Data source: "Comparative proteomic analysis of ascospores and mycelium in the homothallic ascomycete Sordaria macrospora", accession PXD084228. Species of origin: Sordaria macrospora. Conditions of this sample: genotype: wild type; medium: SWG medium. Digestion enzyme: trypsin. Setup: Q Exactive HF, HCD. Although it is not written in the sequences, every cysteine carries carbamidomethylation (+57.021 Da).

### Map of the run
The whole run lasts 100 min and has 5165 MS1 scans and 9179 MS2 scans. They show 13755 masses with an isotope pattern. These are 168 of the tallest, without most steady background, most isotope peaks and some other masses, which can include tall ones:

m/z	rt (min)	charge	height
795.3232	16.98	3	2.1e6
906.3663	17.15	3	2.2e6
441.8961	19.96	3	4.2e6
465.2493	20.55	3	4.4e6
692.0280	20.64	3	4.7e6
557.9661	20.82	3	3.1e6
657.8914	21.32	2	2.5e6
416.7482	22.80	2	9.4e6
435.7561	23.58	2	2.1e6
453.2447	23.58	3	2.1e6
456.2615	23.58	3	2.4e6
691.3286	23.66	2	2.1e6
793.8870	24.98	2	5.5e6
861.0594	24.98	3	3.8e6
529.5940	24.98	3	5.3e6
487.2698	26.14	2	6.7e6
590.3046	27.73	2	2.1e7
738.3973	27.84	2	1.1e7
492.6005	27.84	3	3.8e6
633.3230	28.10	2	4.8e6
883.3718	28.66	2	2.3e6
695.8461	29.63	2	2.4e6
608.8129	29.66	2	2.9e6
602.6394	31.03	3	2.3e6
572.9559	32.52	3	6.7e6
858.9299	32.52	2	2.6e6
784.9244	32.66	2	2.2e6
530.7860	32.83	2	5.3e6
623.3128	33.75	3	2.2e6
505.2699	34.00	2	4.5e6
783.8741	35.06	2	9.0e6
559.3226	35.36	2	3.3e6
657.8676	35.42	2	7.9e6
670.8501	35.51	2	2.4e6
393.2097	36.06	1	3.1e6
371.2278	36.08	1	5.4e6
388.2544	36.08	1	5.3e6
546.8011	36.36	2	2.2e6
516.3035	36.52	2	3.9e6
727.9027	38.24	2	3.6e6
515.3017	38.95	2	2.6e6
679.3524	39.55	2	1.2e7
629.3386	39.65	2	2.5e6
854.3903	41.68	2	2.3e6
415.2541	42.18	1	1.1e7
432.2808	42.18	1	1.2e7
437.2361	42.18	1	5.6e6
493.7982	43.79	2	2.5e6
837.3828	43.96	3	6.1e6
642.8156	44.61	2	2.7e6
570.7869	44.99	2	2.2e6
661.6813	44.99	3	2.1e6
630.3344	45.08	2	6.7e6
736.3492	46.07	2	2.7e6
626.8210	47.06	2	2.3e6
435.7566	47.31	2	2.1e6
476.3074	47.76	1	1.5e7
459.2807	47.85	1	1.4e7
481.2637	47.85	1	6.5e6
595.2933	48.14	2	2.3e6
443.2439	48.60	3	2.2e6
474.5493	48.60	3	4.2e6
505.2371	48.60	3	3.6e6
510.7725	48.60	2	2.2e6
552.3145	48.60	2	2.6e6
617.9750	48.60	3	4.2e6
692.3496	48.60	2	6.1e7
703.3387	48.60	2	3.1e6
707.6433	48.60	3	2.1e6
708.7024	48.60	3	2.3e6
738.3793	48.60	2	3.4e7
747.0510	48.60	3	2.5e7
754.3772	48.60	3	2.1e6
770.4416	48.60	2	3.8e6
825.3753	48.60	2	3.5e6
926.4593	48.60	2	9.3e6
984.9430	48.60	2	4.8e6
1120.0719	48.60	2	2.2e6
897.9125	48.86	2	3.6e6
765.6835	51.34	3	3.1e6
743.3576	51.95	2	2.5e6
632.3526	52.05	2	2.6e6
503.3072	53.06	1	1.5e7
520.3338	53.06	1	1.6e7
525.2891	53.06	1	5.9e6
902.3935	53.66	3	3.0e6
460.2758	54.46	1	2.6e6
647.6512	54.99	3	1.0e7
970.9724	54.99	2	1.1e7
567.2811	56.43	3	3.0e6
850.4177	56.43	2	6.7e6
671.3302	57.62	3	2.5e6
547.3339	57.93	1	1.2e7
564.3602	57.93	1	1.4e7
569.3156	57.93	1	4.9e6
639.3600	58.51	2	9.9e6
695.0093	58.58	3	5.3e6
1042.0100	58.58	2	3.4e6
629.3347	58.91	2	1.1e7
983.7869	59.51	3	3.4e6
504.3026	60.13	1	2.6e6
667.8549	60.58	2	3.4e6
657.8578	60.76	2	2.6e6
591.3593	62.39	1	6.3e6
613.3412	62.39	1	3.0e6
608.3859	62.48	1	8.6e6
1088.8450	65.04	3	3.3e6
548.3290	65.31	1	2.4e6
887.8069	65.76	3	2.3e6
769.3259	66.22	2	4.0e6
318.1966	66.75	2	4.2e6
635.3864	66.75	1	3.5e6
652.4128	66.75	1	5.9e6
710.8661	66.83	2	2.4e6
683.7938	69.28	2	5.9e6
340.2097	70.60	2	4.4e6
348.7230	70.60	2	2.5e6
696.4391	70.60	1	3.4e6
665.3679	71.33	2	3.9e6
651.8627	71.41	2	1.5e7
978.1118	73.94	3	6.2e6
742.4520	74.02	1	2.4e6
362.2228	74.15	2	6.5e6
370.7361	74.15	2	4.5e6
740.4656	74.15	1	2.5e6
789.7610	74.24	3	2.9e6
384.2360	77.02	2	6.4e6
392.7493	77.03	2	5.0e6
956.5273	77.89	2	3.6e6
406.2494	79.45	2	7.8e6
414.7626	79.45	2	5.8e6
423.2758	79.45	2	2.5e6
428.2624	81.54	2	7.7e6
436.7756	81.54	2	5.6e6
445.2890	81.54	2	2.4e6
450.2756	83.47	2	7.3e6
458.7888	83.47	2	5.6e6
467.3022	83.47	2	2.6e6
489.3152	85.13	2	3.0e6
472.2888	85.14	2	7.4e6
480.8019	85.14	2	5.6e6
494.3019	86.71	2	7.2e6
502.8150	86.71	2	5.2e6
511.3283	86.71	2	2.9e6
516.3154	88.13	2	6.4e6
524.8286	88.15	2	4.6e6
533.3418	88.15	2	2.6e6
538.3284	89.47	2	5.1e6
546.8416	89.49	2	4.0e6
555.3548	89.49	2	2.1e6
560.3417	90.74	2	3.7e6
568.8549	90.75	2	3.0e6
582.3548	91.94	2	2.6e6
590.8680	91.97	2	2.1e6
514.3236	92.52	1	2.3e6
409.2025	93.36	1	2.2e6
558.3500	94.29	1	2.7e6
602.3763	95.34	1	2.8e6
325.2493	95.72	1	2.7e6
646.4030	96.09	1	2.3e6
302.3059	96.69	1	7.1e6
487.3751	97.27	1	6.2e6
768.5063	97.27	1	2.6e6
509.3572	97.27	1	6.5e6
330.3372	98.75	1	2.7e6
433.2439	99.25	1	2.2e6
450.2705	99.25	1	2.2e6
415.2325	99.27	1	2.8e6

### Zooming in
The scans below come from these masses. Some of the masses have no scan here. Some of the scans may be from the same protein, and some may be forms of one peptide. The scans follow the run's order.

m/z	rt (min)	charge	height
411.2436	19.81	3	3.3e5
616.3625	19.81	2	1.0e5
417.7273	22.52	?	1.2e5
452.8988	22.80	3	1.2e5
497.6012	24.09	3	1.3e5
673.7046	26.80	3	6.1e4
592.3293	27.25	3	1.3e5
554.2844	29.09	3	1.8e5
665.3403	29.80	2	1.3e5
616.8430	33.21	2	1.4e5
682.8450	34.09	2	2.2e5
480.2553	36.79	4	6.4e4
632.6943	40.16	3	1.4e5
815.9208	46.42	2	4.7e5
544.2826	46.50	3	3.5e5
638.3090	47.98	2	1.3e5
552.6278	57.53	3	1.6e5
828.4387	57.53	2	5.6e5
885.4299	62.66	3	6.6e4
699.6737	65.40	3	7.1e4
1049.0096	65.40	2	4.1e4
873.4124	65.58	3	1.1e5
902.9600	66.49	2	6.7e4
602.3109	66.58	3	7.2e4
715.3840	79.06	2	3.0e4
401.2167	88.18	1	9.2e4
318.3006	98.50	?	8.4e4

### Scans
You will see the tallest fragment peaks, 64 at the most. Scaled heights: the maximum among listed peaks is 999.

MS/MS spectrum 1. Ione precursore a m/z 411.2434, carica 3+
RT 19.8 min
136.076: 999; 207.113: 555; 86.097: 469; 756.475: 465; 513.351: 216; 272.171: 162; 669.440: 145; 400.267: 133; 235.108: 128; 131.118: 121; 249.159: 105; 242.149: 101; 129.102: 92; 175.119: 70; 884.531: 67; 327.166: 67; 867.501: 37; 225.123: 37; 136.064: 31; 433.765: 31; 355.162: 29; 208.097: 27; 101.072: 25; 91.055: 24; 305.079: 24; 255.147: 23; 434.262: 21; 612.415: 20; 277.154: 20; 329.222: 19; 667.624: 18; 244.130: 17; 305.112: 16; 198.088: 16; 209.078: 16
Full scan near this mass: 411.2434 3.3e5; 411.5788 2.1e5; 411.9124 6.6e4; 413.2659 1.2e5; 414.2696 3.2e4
Likeliest peptide: AYIQSGVIKPR
Match probability: 99%
Next best: none found
From: Carbamoyl phosphate synthase arginine-specific large chain, mitochondrial (SMACR_04331, A0A8S9A1H8)
Fragment assignments:
imm(L/I): 86.097
imm(Q): 101.072
imm(Y): 136.076
y1: 175.119
a2: 207.113
b2: 235.108
IQ internal: 242.149
SGV internal: 244.130
YI-CO internal: 249.159
y2-NH3: 255.147
y2: 272.171
YI internal: 277.154
y3: 400.267
y8-H2O++: 433.765
y8-NH3++: 434.262
y4: 513.351
y5: 612.415
y6: 669.440
y7: 756.475
y8-NH3: 867.501
y8: 884.531

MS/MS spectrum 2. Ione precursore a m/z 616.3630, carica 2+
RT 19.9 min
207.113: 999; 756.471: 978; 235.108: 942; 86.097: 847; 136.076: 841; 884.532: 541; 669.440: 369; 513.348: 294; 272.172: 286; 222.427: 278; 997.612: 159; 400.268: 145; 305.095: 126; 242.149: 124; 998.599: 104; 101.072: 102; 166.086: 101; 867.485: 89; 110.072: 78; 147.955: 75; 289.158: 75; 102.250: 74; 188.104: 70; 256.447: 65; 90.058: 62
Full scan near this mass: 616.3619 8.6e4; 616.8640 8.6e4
The same neutral mass as scan 1, in a different charge state and at about the same time. The peaks in common include scan 1's b2, y2, y3, y4, y6, y7 and y8.
Likeliest peptide: AYIQSGVIKPR
Match probability: 99%
Next best: none found
From: Carbamoyl phosphate synthase arginine-specific large chain, mitochondrial (SMACR_04331, A0A8S9A1H8)
Fragment assignments:
imm(L/I): 86.097
imm(Q): 101.072
imm(Y): 136.076
a2: 207.113
b2: 235.108
IQ internal: 242.149
y2: 272.172
y3: 400.268
y4: 513.348
y6: 669.440
y7: 756.471
y8: 884.532
y9: 997.612

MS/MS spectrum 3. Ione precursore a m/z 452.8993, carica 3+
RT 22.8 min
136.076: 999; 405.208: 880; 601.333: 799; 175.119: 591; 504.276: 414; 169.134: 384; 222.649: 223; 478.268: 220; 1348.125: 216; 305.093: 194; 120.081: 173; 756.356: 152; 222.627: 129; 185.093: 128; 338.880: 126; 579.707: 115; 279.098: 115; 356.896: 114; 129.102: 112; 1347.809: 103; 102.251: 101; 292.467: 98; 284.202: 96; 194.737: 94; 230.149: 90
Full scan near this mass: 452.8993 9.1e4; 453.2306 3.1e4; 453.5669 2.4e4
Likeliest peptide: KTTFYDPVTER
Match probability: 99%
Next best: none found
From: AMP deaminase (SMACR_00470, A0A8S8ZX47)
Fragment assignments:
imm(F): 120.081
imm(Y): 136.076
y1: 175.119
b2: 230.149
YD internal: 279.098
y3: 405.208
b4: 478.268
y4: 504.276
y5: 601.333
b6: 756.356

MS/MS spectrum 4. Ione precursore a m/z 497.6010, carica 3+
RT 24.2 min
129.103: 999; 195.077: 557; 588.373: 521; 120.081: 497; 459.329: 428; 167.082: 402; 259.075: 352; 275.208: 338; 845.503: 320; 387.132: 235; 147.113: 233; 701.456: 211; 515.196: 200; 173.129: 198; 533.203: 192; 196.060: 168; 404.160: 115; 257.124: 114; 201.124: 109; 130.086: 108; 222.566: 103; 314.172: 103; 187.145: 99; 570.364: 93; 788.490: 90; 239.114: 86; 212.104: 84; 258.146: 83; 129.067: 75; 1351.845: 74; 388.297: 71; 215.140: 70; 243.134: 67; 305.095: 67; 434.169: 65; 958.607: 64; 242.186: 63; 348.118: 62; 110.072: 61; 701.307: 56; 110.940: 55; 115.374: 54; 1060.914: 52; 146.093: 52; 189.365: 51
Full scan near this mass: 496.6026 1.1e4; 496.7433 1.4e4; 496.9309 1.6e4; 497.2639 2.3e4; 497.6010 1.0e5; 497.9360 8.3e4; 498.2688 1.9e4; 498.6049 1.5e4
Likeliest peptide: EM[Oxidation]QQLGSLEALKK
Match probability: 99%
Next best: none found
From: Carbamoyl phosphate synthase arginine-specific large chain, mitochondrial (SMACR_04331, A0A8S9A1H8)
Fragment assignments:
y1-H2O: 129.103
y1-NH3: 130.086
y1: 147.113
SL-CO internal: 173.129
SL internal: 201.124
LE-CO internal: 215.140
LK internal: 242.186
LE internal: 243.134
QQ internal: 257.124
LGS internal: 258.146
b2-H2O: 259.075
y2: 275.208
LEA internal: 314.172
b3-H2O: 387.132
y3: 388.297
M[Oxidation]QQ internal: 404.160
y4: 459.329
b4-H2O: 515.196
b4: 533.203
y5-H2O: 570.364
y5: 588.373
y6: 701.456
y7: 788.490
y8: 845.503

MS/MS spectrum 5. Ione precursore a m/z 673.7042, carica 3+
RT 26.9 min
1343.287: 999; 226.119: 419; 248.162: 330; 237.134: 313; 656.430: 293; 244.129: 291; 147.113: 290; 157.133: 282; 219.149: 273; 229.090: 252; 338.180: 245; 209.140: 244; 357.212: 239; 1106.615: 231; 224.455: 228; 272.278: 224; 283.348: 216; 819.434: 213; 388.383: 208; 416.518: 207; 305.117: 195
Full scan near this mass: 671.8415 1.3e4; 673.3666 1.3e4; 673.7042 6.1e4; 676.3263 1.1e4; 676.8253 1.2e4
Likeliest peptide: DKLEAAANVSPEHPVVITK selected as M+1
Match probability: 90%
Next best: none found
From: Carbamoyl phosphate synthase arginine-specific large chain, mitochondrial (SMACR_04331, A0A8S9A1H8)
Fragment assignments:
y1: 147.113
b2-H2O: 226.119
b2: 244.129
y2: 248.162
b3: 357.212
y6: 656.430
y10: 1106.615

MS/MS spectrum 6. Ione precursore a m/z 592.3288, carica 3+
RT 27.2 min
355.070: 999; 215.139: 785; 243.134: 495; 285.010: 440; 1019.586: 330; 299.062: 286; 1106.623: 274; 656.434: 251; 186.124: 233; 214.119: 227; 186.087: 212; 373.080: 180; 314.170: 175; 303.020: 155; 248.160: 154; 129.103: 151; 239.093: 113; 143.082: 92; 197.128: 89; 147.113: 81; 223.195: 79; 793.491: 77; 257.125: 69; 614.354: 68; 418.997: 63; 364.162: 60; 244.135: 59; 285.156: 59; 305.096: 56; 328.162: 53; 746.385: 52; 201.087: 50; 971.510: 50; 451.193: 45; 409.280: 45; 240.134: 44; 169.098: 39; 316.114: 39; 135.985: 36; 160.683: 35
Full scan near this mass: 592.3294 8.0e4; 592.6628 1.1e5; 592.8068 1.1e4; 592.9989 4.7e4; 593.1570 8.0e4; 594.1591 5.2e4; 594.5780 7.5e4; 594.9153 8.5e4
Likeliest peptide: LEAAANVSPEHPVVITK
Match probability: 99%
Next best: none found
From: Carbamoyl phosphate synthase arginine-specific large chain, mitochondrial (SMACR_04331, A0A8S9A1H8)
Fragment assignments:
y1-H2O: 129.103
y1: 147.113
AAA internal: 214.119
a2: 215.139
b2: 243.134
y2: 248.160
AAN internal: 257.125
ANV internal: 285.156
b3: 314.170
AAAN internal: 328.162
PEH internal: 364.162
PVVI internal: 409.280
SPEH internal: 451.193
y6: 656.434
y7: 793.491
y9: 1019.586
y10: 1106.623

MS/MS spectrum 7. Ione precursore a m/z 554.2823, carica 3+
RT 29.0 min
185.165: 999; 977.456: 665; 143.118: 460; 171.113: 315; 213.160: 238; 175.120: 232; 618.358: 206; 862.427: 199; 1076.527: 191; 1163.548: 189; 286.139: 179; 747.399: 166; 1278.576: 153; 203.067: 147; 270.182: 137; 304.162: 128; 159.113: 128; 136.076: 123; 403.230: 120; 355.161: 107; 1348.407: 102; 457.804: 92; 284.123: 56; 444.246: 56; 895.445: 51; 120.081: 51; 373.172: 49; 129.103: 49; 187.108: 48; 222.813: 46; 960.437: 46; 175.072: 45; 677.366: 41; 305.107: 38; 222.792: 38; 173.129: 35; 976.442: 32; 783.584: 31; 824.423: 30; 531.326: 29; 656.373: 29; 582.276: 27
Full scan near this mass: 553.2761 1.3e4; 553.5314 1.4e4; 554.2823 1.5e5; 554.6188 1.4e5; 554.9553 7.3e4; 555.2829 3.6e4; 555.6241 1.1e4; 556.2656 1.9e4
Likeliest peptide: VIGLDSVDDESKVER
Match probability: 99%
Next best: none found
From: AMP deaminase (SMACR_00470, A0A8S8ZX47)
Fragment assignments:
IG-CO internal: 143.118
SV-CO internal: 159.113
IG internal: 171.113
DS-CO internal: 175.072
y1: 175.120
a2: 185.165
SV internal: 187.108
DS internal: 203.067
b2: 213.160
b3: 270.182
GLD internal: 286.139
y2: 304.162
GLDS internal: 373.172
y3: 403.230
ESKV internal: 444.246
y4: 531.326
y10++: 582.276
y5: 618.358
y6: 747.399
y7: 862.427
y8-NH3: 960.437
y8: 977.456
y9: 1076.527
y10: 1163.548
y11: 1278.576

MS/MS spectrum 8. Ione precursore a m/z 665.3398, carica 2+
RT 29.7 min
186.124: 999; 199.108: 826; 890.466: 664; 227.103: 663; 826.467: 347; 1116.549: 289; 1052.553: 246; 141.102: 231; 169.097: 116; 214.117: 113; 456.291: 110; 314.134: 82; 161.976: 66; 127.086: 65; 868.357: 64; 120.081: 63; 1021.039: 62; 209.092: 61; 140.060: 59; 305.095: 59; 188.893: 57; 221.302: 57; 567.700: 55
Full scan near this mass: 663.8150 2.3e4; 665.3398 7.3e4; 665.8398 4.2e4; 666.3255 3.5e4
Likeliest peptide: NVPEPTDLM[Oxidation]AVK
Match probability: 60%
Next best: none found
From: Carbamoyl phosphate synthase arginine-specific large chain, mitochondrial (SMACR_04331, A0A8S9A1H8), if the peptide is right
Fragment assignments:
a2: 186.124
b2: 214.117
PTD internal: 314.134
y8-CH4SO: 826.467
y8: 890.466
y10: 1116.549

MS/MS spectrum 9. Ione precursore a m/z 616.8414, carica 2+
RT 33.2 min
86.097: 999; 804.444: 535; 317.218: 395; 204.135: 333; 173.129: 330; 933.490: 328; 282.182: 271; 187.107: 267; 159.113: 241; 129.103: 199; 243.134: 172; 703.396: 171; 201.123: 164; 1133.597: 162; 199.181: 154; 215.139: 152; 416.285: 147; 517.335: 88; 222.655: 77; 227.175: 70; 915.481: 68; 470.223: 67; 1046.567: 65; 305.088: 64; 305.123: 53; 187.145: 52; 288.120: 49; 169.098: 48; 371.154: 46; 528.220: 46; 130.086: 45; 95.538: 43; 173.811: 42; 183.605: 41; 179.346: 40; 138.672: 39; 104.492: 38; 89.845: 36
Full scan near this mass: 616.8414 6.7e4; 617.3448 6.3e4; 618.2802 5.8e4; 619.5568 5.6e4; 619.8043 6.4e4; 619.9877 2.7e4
Likeliest peptide: VSLETGETVLGK
Match probability: 99%
Next best: none found
From: Elongator complex protein 1 (SMACR_06237, A0A8S8ZUJ7)
Fragment assignments:
imm(L/I): 86.097
y1-H2O: 129.103
y1-NH3: 130.086
a2: 159.113
b2-H2O: 169.098
SL-CO internal: 173.129
b2: 187.107
SL internal: 201.123
y2: 204.135
LE-CO internal: 215.139
LE internal: 243.134
b3-H2O: 282.182
ETG internal: 288.120
y3: 317.218
y4: 416.285
y5: 517.335
y7: 703.396
y8: 804.444
y9-H2O: 915.481
y9: 933.490
y10: 1046.567
y11: 1133.597

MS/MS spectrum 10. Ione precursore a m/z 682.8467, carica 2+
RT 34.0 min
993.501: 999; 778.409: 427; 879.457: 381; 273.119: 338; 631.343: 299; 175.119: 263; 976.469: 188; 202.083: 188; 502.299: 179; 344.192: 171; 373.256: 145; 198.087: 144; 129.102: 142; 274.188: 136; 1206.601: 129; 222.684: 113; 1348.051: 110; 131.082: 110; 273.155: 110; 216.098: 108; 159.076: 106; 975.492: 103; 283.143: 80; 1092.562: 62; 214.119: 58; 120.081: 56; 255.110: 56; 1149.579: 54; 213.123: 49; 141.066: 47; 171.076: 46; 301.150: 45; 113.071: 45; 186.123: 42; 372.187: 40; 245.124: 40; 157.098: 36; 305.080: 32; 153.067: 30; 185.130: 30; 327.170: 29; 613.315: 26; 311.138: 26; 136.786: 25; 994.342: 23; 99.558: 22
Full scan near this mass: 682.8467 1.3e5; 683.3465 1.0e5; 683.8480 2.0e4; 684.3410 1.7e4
Likeliest peptide: ASGGVNTFEEVVR
Match probability: 99%
Next best: none found
From: AMP deaminase (SMACR_00470, A0A8S8ZX47)
Fragment assignments:
imm(F): 120.081
GV-CO internal: 129.102
a2: 131.082
b2-H2O: 141.066
GV internal: 157.098
b2: 159.076
y1: 175.119
VN-CO internal: 186.123
b3-H2O: 198.087
SGG internal: 202.083
VN internal: 214.119
b3: 216.098
a4: 245.124
b4-H2O: 255.110
b4: 273.119
y2: 274.188
SGGV internal: 301.150
a5: 344.192
b5: 372.187
y3: 373.256
y4: 502.299
y5: 631.343
y6: 778.409
y7: 879.457
y8-H2O: 975.492
y8-NH3: 976.469
y8: 993.501
y9: 1092.562
y10: 1149.579
y11: 1206.601

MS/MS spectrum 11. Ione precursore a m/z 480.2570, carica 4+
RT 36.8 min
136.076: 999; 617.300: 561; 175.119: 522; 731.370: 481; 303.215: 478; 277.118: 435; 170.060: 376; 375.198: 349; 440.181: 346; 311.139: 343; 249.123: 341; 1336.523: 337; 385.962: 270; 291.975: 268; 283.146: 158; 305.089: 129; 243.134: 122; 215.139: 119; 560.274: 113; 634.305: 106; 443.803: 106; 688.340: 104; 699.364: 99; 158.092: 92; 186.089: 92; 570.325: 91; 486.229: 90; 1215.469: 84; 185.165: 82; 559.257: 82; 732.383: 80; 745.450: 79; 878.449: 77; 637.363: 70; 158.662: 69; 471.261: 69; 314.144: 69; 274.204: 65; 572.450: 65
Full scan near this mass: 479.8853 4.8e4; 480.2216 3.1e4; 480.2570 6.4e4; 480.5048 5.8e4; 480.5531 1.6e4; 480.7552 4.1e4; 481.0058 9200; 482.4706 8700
Likeliest peptide: NKIDVEVIEFPTDDKR
Match probability: 99%
Next best: none found
From: Carbamoyl phosphate synthase arginine-specific large chain, mitochondrial (SMACR_04331, A0A8S9A1H8)
Fragment assignments:
y1-NH3: 158.092
y1: 175.119
y2: 303.215
b4: 471.261
b5: 570.325
y5-NH3: 617.300
y5: 634.305
b6: 699.364
y6: 731.370
y7: 878.449

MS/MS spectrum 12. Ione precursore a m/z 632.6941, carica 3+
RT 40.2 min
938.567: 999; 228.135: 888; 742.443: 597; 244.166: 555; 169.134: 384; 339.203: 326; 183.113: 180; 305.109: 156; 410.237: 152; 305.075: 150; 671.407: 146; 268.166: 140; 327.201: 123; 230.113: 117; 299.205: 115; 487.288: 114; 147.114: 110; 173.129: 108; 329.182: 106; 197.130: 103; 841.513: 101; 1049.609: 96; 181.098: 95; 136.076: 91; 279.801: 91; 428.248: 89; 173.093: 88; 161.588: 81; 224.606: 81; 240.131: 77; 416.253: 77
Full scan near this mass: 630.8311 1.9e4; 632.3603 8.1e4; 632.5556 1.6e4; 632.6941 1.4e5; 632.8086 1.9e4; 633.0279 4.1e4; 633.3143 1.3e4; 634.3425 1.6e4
Likeliest peptide: AGVVTATTQQPVAALATAPK selected as M+1
Match probability: 98%
Next best: none found
From: Elongator complex protein 1 (SMACR_06237, A0A8S8ZUJ7)
Fragment assignments:
y1: 147.114
PV-CO internal: 169.134
TA internal: 173.093
PV internal: 197.130
b3: 228.135
TQ internal: 230.113
y2: 244.166
PVA internal: 268.166
a4: 299.205
b4: 327.201
PVAA internal: 339.203
b5-H2O: 410.237
y4: 416.253
b5: 428.248
y5: 487.288
y7: 671.407
y8: 742.443
y9: 841.513
y10: 938.567
y11-NH3: 1049.609

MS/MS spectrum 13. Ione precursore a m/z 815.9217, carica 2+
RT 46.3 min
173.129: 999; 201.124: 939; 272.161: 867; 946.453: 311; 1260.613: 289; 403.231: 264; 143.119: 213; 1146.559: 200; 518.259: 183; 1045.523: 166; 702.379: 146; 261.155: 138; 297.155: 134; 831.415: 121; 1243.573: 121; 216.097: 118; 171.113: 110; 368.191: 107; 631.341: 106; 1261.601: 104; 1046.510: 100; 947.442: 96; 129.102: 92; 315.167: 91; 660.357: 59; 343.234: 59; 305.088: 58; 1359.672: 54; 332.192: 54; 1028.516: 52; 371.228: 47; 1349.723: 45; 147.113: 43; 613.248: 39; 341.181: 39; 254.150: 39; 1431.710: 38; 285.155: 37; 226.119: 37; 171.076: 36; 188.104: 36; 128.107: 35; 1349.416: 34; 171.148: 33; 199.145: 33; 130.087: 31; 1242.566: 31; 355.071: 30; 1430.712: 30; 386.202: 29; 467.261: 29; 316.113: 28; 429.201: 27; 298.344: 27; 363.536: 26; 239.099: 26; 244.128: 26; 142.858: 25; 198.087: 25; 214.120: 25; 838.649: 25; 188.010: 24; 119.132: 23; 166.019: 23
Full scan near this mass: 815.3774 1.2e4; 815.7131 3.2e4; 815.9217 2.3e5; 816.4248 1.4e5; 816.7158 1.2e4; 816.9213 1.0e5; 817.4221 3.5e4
Likeliest peptide: SIAVNTVDEALDAANK
Match probability: 99%
Next best: none found
From: Carbamoyl phosphate synthase arginine-specific large chain, mitochondrial (SMACR_04331, A0A8S9A1H8)
Fragment assignments:
y1-H2O: 129.102
y1-NH3: 130.087
AV-CO internal: 143.119
y1: 147.113
AV internal: 171.113
a2: 173.129
NT-CO internal: 188.104
NT-H2O internal: 198.087
b2: 201.124
VN internal: 214.120
NT internal: 216.097
y2-NH3: 244.128
b3-H2O: 254.150
y2: 261.155
b3: 272.161
AVN internal: 285.155
y3-NH3: 315.167
DEA internal: 316.113
y3: 332.192
a4: 343.234
b4: 371.228
y4-NH3: 386.202
y4: 403.231
DEAL internal: 429.201
b5-H2O: 467.261
y5: 518.259
y6: 631.341
y7: 702.379
y8: 831.415
y9: 946.453
y10: 1045.523
y11: 1146.559
y12-NH3: 1243.573
y12: 1260.613
y13: 1359.672
y14: 1430.712
y14 iso1: 1431.710

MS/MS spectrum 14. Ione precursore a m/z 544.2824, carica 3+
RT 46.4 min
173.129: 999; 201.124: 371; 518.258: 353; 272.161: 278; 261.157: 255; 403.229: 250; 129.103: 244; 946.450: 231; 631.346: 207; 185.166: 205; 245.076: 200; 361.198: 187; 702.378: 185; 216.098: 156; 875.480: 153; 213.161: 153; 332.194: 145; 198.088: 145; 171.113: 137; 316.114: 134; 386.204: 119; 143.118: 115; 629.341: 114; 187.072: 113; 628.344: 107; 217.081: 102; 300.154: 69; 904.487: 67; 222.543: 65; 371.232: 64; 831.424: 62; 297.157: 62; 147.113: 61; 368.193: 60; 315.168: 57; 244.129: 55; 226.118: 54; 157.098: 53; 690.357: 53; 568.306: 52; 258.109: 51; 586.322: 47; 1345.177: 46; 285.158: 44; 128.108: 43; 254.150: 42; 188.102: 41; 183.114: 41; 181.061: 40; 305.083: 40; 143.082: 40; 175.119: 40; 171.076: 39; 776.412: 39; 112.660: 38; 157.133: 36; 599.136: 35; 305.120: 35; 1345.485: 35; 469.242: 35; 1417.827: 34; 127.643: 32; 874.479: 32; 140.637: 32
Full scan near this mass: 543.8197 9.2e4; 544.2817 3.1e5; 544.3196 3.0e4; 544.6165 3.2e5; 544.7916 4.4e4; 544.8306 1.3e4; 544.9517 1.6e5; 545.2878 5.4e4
Same neutral mass as scan 13, at another charge and at about the same time. The peaks in common include scan 13's y2, y3, y4, y5, y6, y7, y8 and y9.
Likeliest peptide: SIAVNTVDEALDAANK
Match probability: 99%
Next best: none found
From: Carbamoyl phosphate synthase arginine-specific large chain, mitochondrial (SMACR_04331, A0A8S9A1H8)
Fragment assignments:
y1-H2O: 129.103
AA internal: 143.082
AV-CO internal: 143.118
y1: 147.113
AV internal: 171.113
a2: 173.129
b2-H2O: 183.114
DA internal: 187.072
NT-CO internal: 188.102
NT-H2O internal: 198.088
b2: 201.124
NT internal: 216.098
DE-CO internal: 217.081
y2-NH3: 244.129
DE internal: 245.076
b3-H2O: 254.150
DAA internal: 258.109
y2: 261.157
b3: 272.161
AVN internal: 285.158
ALD internal: 300.154
y3-NH3: 315.168
DEA internal: 316.114
y3: 332.194
b4: 371.232
y4-NH3: 386.204
y4: 403.229
y5: 518.258
b6-H2O: 568.306
b6: 586.322
y6: 631.346
y7: 702.378
y8: 831.424
y9: 946.450

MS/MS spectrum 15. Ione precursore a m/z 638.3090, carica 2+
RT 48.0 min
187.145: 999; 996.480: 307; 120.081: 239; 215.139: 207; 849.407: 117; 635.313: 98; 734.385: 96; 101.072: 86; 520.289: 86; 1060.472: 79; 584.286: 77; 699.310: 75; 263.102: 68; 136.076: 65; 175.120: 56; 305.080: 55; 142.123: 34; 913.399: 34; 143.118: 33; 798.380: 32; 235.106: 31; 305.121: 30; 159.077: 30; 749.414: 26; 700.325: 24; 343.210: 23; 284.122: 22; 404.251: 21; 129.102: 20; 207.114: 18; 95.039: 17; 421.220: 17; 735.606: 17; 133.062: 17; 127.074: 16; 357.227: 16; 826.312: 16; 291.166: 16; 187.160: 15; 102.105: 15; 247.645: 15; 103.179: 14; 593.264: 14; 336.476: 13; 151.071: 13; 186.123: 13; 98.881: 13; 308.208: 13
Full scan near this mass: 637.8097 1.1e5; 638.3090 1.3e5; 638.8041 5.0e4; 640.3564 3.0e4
Likeliest peptide: TIFDVDYVM[Oxidation]R selected as M+1
Match probability: 99%
Next best: none found
From: Carbamoyl phosphate synthase arginine-specific large chain, mitochondrial (SMACR_04331, A0A8S9A1H8)
Fragment assignments:
imm(F): 120.081
imm(Y): 136.076
y1: 175.120
a2: 187.145
b2: 215.139
FD-CO internal: 235.106
FD internal: 263.102
y3: 421.220
y4-CH4SO: 520.289
y4: 584.286
y5-CH4SO: 635.313
y5: 699.310
y6-CH4SO: 734.385
y6: 798.380
y7-CH4SO: 849.407
y7: 913.399
y8-CH4SO: 996.480
y8: 1060.472

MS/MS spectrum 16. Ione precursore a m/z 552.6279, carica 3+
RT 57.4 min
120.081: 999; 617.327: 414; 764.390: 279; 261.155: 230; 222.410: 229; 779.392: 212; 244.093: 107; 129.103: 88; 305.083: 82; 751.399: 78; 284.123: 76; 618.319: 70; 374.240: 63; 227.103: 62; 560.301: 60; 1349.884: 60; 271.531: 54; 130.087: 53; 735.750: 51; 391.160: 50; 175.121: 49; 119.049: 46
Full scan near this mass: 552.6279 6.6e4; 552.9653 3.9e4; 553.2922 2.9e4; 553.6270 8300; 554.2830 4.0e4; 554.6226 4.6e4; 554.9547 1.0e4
Likeliest peptide: VPEPGEGLLFGGELNK
Match probability: 90%
Next best: none found
From: Carbamoyl phosphate synthase arginine-specific large chain, mitochondrial (SMACR_04331, A0A8S9A1H8)
Fragment assignments:
imm(F): 120.081
y1-H2O: 129.103
y1-NH3: 130.087
PE internal: 227.103
GEG internal: 244.093
y2: 261.155
EPG internal: 284.123
y3: 374.240
FGGE internal: 391.160
y5: 560.301
y6: 617.327
a8: 751.399
y7: 764.390
b8: 779.392

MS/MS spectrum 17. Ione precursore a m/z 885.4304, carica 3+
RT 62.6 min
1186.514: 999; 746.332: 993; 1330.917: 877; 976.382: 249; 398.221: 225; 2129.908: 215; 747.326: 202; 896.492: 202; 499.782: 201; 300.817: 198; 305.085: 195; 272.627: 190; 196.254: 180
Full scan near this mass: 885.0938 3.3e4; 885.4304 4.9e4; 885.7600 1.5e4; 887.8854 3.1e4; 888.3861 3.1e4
Likeliest peptide: FIHLTANVDELDVPLDDPETDER selected as M+1
Match probability: 60%
Next best: none found
From: Elongator complex protein 1 (SMACR_06237, A0A8S8ZUJ7), if the peptide is right
Fragment assignments:
b3: 398.221
y6: 746.332
b8: 896.492
y8: 976.382
y10: 1186.514

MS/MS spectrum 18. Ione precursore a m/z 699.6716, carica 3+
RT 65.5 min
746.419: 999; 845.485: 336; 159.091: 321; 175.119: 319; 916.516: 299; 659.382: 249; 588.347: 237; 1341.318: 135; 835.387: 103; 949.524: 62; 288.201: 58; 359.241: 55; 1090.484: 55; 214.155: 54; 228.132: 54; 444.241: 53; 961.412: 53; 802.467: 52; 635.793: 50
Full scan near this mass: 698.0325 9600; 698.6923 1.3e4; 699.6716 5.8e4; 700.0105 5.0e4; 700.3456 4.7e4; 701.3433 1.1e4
Likeliest peptide: IGSSVEFDWCAVSATQALR
Match probability: 99%
Next best: none found
From: Carbamoyl phosphate synthase arginine-specific large chain, mitochondrial (SMACR_04331, A0A8S9A1H8)
Fragment assignments:
imm(W): 159.091
y1: 175.119
y2: 288.201
y3: 359.241
b5: 444.241
y5: 588.347
y6: 659.382
y7: 746.419
b8: 835.387
y8: 845.485
y9: 916.516

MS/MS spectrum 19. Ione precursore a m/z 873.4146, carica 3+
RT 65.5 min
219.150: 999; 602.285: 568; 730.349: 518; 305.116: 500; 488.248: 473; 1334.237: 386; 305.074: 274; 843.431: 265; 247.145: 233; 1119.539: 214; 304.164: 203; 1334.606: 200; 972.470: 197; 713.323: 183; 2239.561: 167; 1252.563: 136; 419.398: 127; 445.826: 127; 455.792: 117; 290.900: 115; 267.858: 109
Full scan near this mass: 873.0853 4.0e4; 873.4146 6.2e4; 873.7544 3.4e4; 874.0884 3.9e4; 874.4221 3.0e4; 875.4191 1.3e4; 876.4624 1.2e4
Likeliest peptide: FVGFQGDKFEDLDFELQNPTDR selected as M+1
Match probability: 90%
Next best: none found
From: Carbamoyl phosphate synthase arginine-specific large chain, mitochondrial (SMACR_04331, A0A8S9A1H8)
Fragment assignments:
a2: 219.150
b2: 247.145
b3: 304.164
y4: 488.248
y5: 602.285
y6-NH3: 713.323
y6: 730.349
y7: 843.431
y8: 972.470
y9: 1119.539
b11-H2O: 1252.563

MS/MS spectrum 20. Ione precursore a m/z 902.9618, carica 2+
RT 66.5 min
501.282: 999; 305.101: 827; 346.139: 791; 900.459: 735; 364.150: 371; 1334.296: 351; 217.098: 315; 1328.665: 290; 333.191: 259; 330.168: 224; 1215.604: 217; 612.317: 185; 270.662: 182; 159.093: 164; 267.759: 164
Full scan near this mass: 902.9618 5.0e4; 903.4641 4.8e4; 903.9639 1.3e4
Likeliest peptide: FSEILDSIGVDQPAWK
Match probability: 90%
Next best: none found
From: Carbamoyl phosphate synthase arginine-specific large chain, mitochondrial (SMACR_04331, A0A8S9A1H8)
Fragment assignments:
imm(W): 159.093
b2-H2O: 217.098
SEI internal: 330.168
y2: 333.191
b3-H2O: 346.139
b3: 364.150
y4: 501.282
y5-NH3: 612.317
y8: 900.459
y11: 1215.604
y12: 1328.665

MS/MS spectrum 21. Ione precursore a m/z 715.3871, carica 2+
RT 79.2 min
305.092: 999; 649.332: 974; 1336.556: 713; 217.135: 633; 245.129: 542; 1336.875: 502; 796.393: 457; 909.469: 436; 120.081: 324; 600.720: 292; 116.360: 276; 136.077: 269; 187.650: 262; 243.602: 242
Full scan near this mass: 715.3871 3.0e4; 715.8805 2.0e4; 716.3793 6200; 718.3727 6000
Likeliest peptide: LYPFLFPFETR
Match probability: 80%
Next best: none found
From: HECT-type E3 ubiquitin transferase (SMACR_00686, A0A8S8ZV61), if the peptide is right
Fragment assignments:
imm(F): 120.081
imm(Y): 136.077
y5: 649.332
y6: 796.393
y7: 909.469

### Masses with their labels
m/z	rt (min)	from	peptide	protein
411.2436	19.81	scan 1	AYIQSGVIKPR	Carbamoyl phosphate synthase arginine-specific large chain, mitochondrial (A0A8S9A1H8)
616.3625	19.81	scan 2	AYIQSGVIKPR	Carbamoyl phosphate synthase arginine-specific large chain, mitochondrial (A0A8S9A1H8)
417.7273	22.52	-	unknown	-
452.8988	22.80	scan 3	KTTFYDPVTER	AMP deaminase (A0A8S8ZX47)
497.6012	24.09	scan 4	EM[Oxidation]QQLGSLEALKK	Carbamoyl phosphate synthase arginine-specific large chain, mitochondrial (A0A8S9A1H8)
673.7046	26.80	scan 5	DKLEAAANVSPEHPVVITK selected as M+1	Carbamoyl phosphate synthase arginine-specific large chain, mitochondrial (A0A8S9A1H8)
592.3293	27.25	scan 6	LEAAANVSPEHPVVITK	Carbamoyl phosphate synthase arginine-specific large chain, mitochondrial (A0A8S9A1H8)
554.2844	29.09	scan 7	VIGLDSVDDESKVER	AMP deaminase (A0A8S8ZX47)
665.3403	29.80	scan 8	NVPEPTDLM[Oxidation]AVK (uncertain)	Carbamoyl phosphate synthase arginine-specific large chain, mitochondrial (A0A8S9A1H8), if the peptide is right
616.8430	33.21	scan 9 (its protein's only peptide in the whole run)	VSLETGETVLGK	Elongator complex protein 1 (A0A8S8ZUJ7) (rests on one peptide)
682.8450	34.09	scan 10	ASGGVNTFEEVVR	AMP deaminase (A0A8S8ZX47)
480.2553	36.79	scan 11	NKIDVEVIEFPTDDKR	Carbamoyl phosphate synthase arginine-specific large chain, mitochondrial (A0A8S9A1H8)
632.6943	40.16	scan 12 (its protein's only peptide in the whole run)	AGVVTATTQQPVAALATAPK selected as M+1	Elongator complex protein 1 (A0A8S8ZUJ7) (rests on one peptide)
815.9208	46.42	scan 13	SIAVNTVDEALDAANK	Carbamoyl phosphate synthase arginine-specific large chain, mitochondrial (A0A8S9A1H8)
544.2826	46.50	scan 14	SIAVNTVDEALDAANK	Carbamoyl phosphate synthase arginine-specific large chain, mitochondrial (A0A8S9A1H8)
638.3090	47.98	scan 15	TIFDVDYVM[Oxidation]R selected as M+1	Carbamoyl phosphate synthase arginine-specific large chain, mitochondrial (A0A8S9A1H8)
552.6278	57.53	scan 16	VPEPGEGLLFGGELNK	Carbamoyl phosphate synthase arginine-specific large chain, mitochondrial (A0A8S9A1H8)
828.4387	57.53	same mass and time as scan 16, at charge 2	VPEPGEGLLFGGELNK	Carbamoyl phosphate synthase arginine-specific large chain, mitochondrial (A0A8S9A1H8)
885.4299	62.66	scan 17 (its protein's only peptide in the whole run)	FIHLTANVDELDVPLDDPETDER selected as M+1 (uncertain)	Elongator complex protein 1 (A0A8S8ZUJ7), if the peptide is right (rests on one peptide)
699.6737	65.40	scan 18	IGSSVEFDWCAVSATQALR	Carbamoyl phosphate synthase arginine-specific large chain, mitochondrial (A0A8S9A1H8)
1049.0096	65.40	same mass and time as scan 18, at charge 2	IGSSVEFDWCAVSATQALR	Carbamoyl phosphate synthase arginine-specific large chain, mitochondrial (A0A8S9A1H8)
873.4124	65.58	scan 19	FVGFQGDKFEDLDFELQNPTDR selected as M+1	Carbamoyl phosphate synthase arginine-specific large chain, mitochondrial (A0A8S9A1H8)
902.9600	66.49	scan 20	FSEILDSIGVDQPAWK	Carbamoyl phosphate synthase arginine-specific large chain, mitochondrial (A0A8S9A1H8)
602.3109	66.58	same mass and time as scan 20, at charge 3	FSEILDSIGVDQPAWK	Carbamoyl phosphate synthase arginine-specific large chain, mitochondrial (A0A8S9A1H8)
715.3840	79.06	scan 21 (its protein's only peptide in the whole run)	LYPFLFPFETR (uncertain)	HECT-type E3 ubiquitin transferase (A0A8S8ZV61), if the peptide is right (rests on one peptide)
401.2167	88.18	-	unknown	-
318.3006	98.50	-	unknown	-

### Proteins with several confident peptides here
- Scans 1, 2, 4, 5, 6, 11, 13, 14, 15, 16, 18, 19 and 20: 11 peptides of Carbamoyl phosphate synthase arginine-specific large chain, mitochondrial (SMACR_04331, A0A8S9A1H8). These scans cover residues 39-49, 193-208, 449-470, 512-524, 609-627, 716-731, 774-792, 984-999, 1033-1048 and 1072-1081 of its 1131 residues. Scan 8 may belong here too.
- Scans 3, 7 and 10: 3 peptides of AMP deaminase (SMACR_00470, A0A8S8ZX47). These scans cover residues 90-100, 622-634 and 660-674 of its 1023 residues.
- Scans 9 and 12: 2 peptides of Elongator complex protein 1 (SMACR_06237, A0A8S8ZUJ7). These scans cover residues 580-591 and 788-807 of its 1347 residues. Scan 17 may belong here too.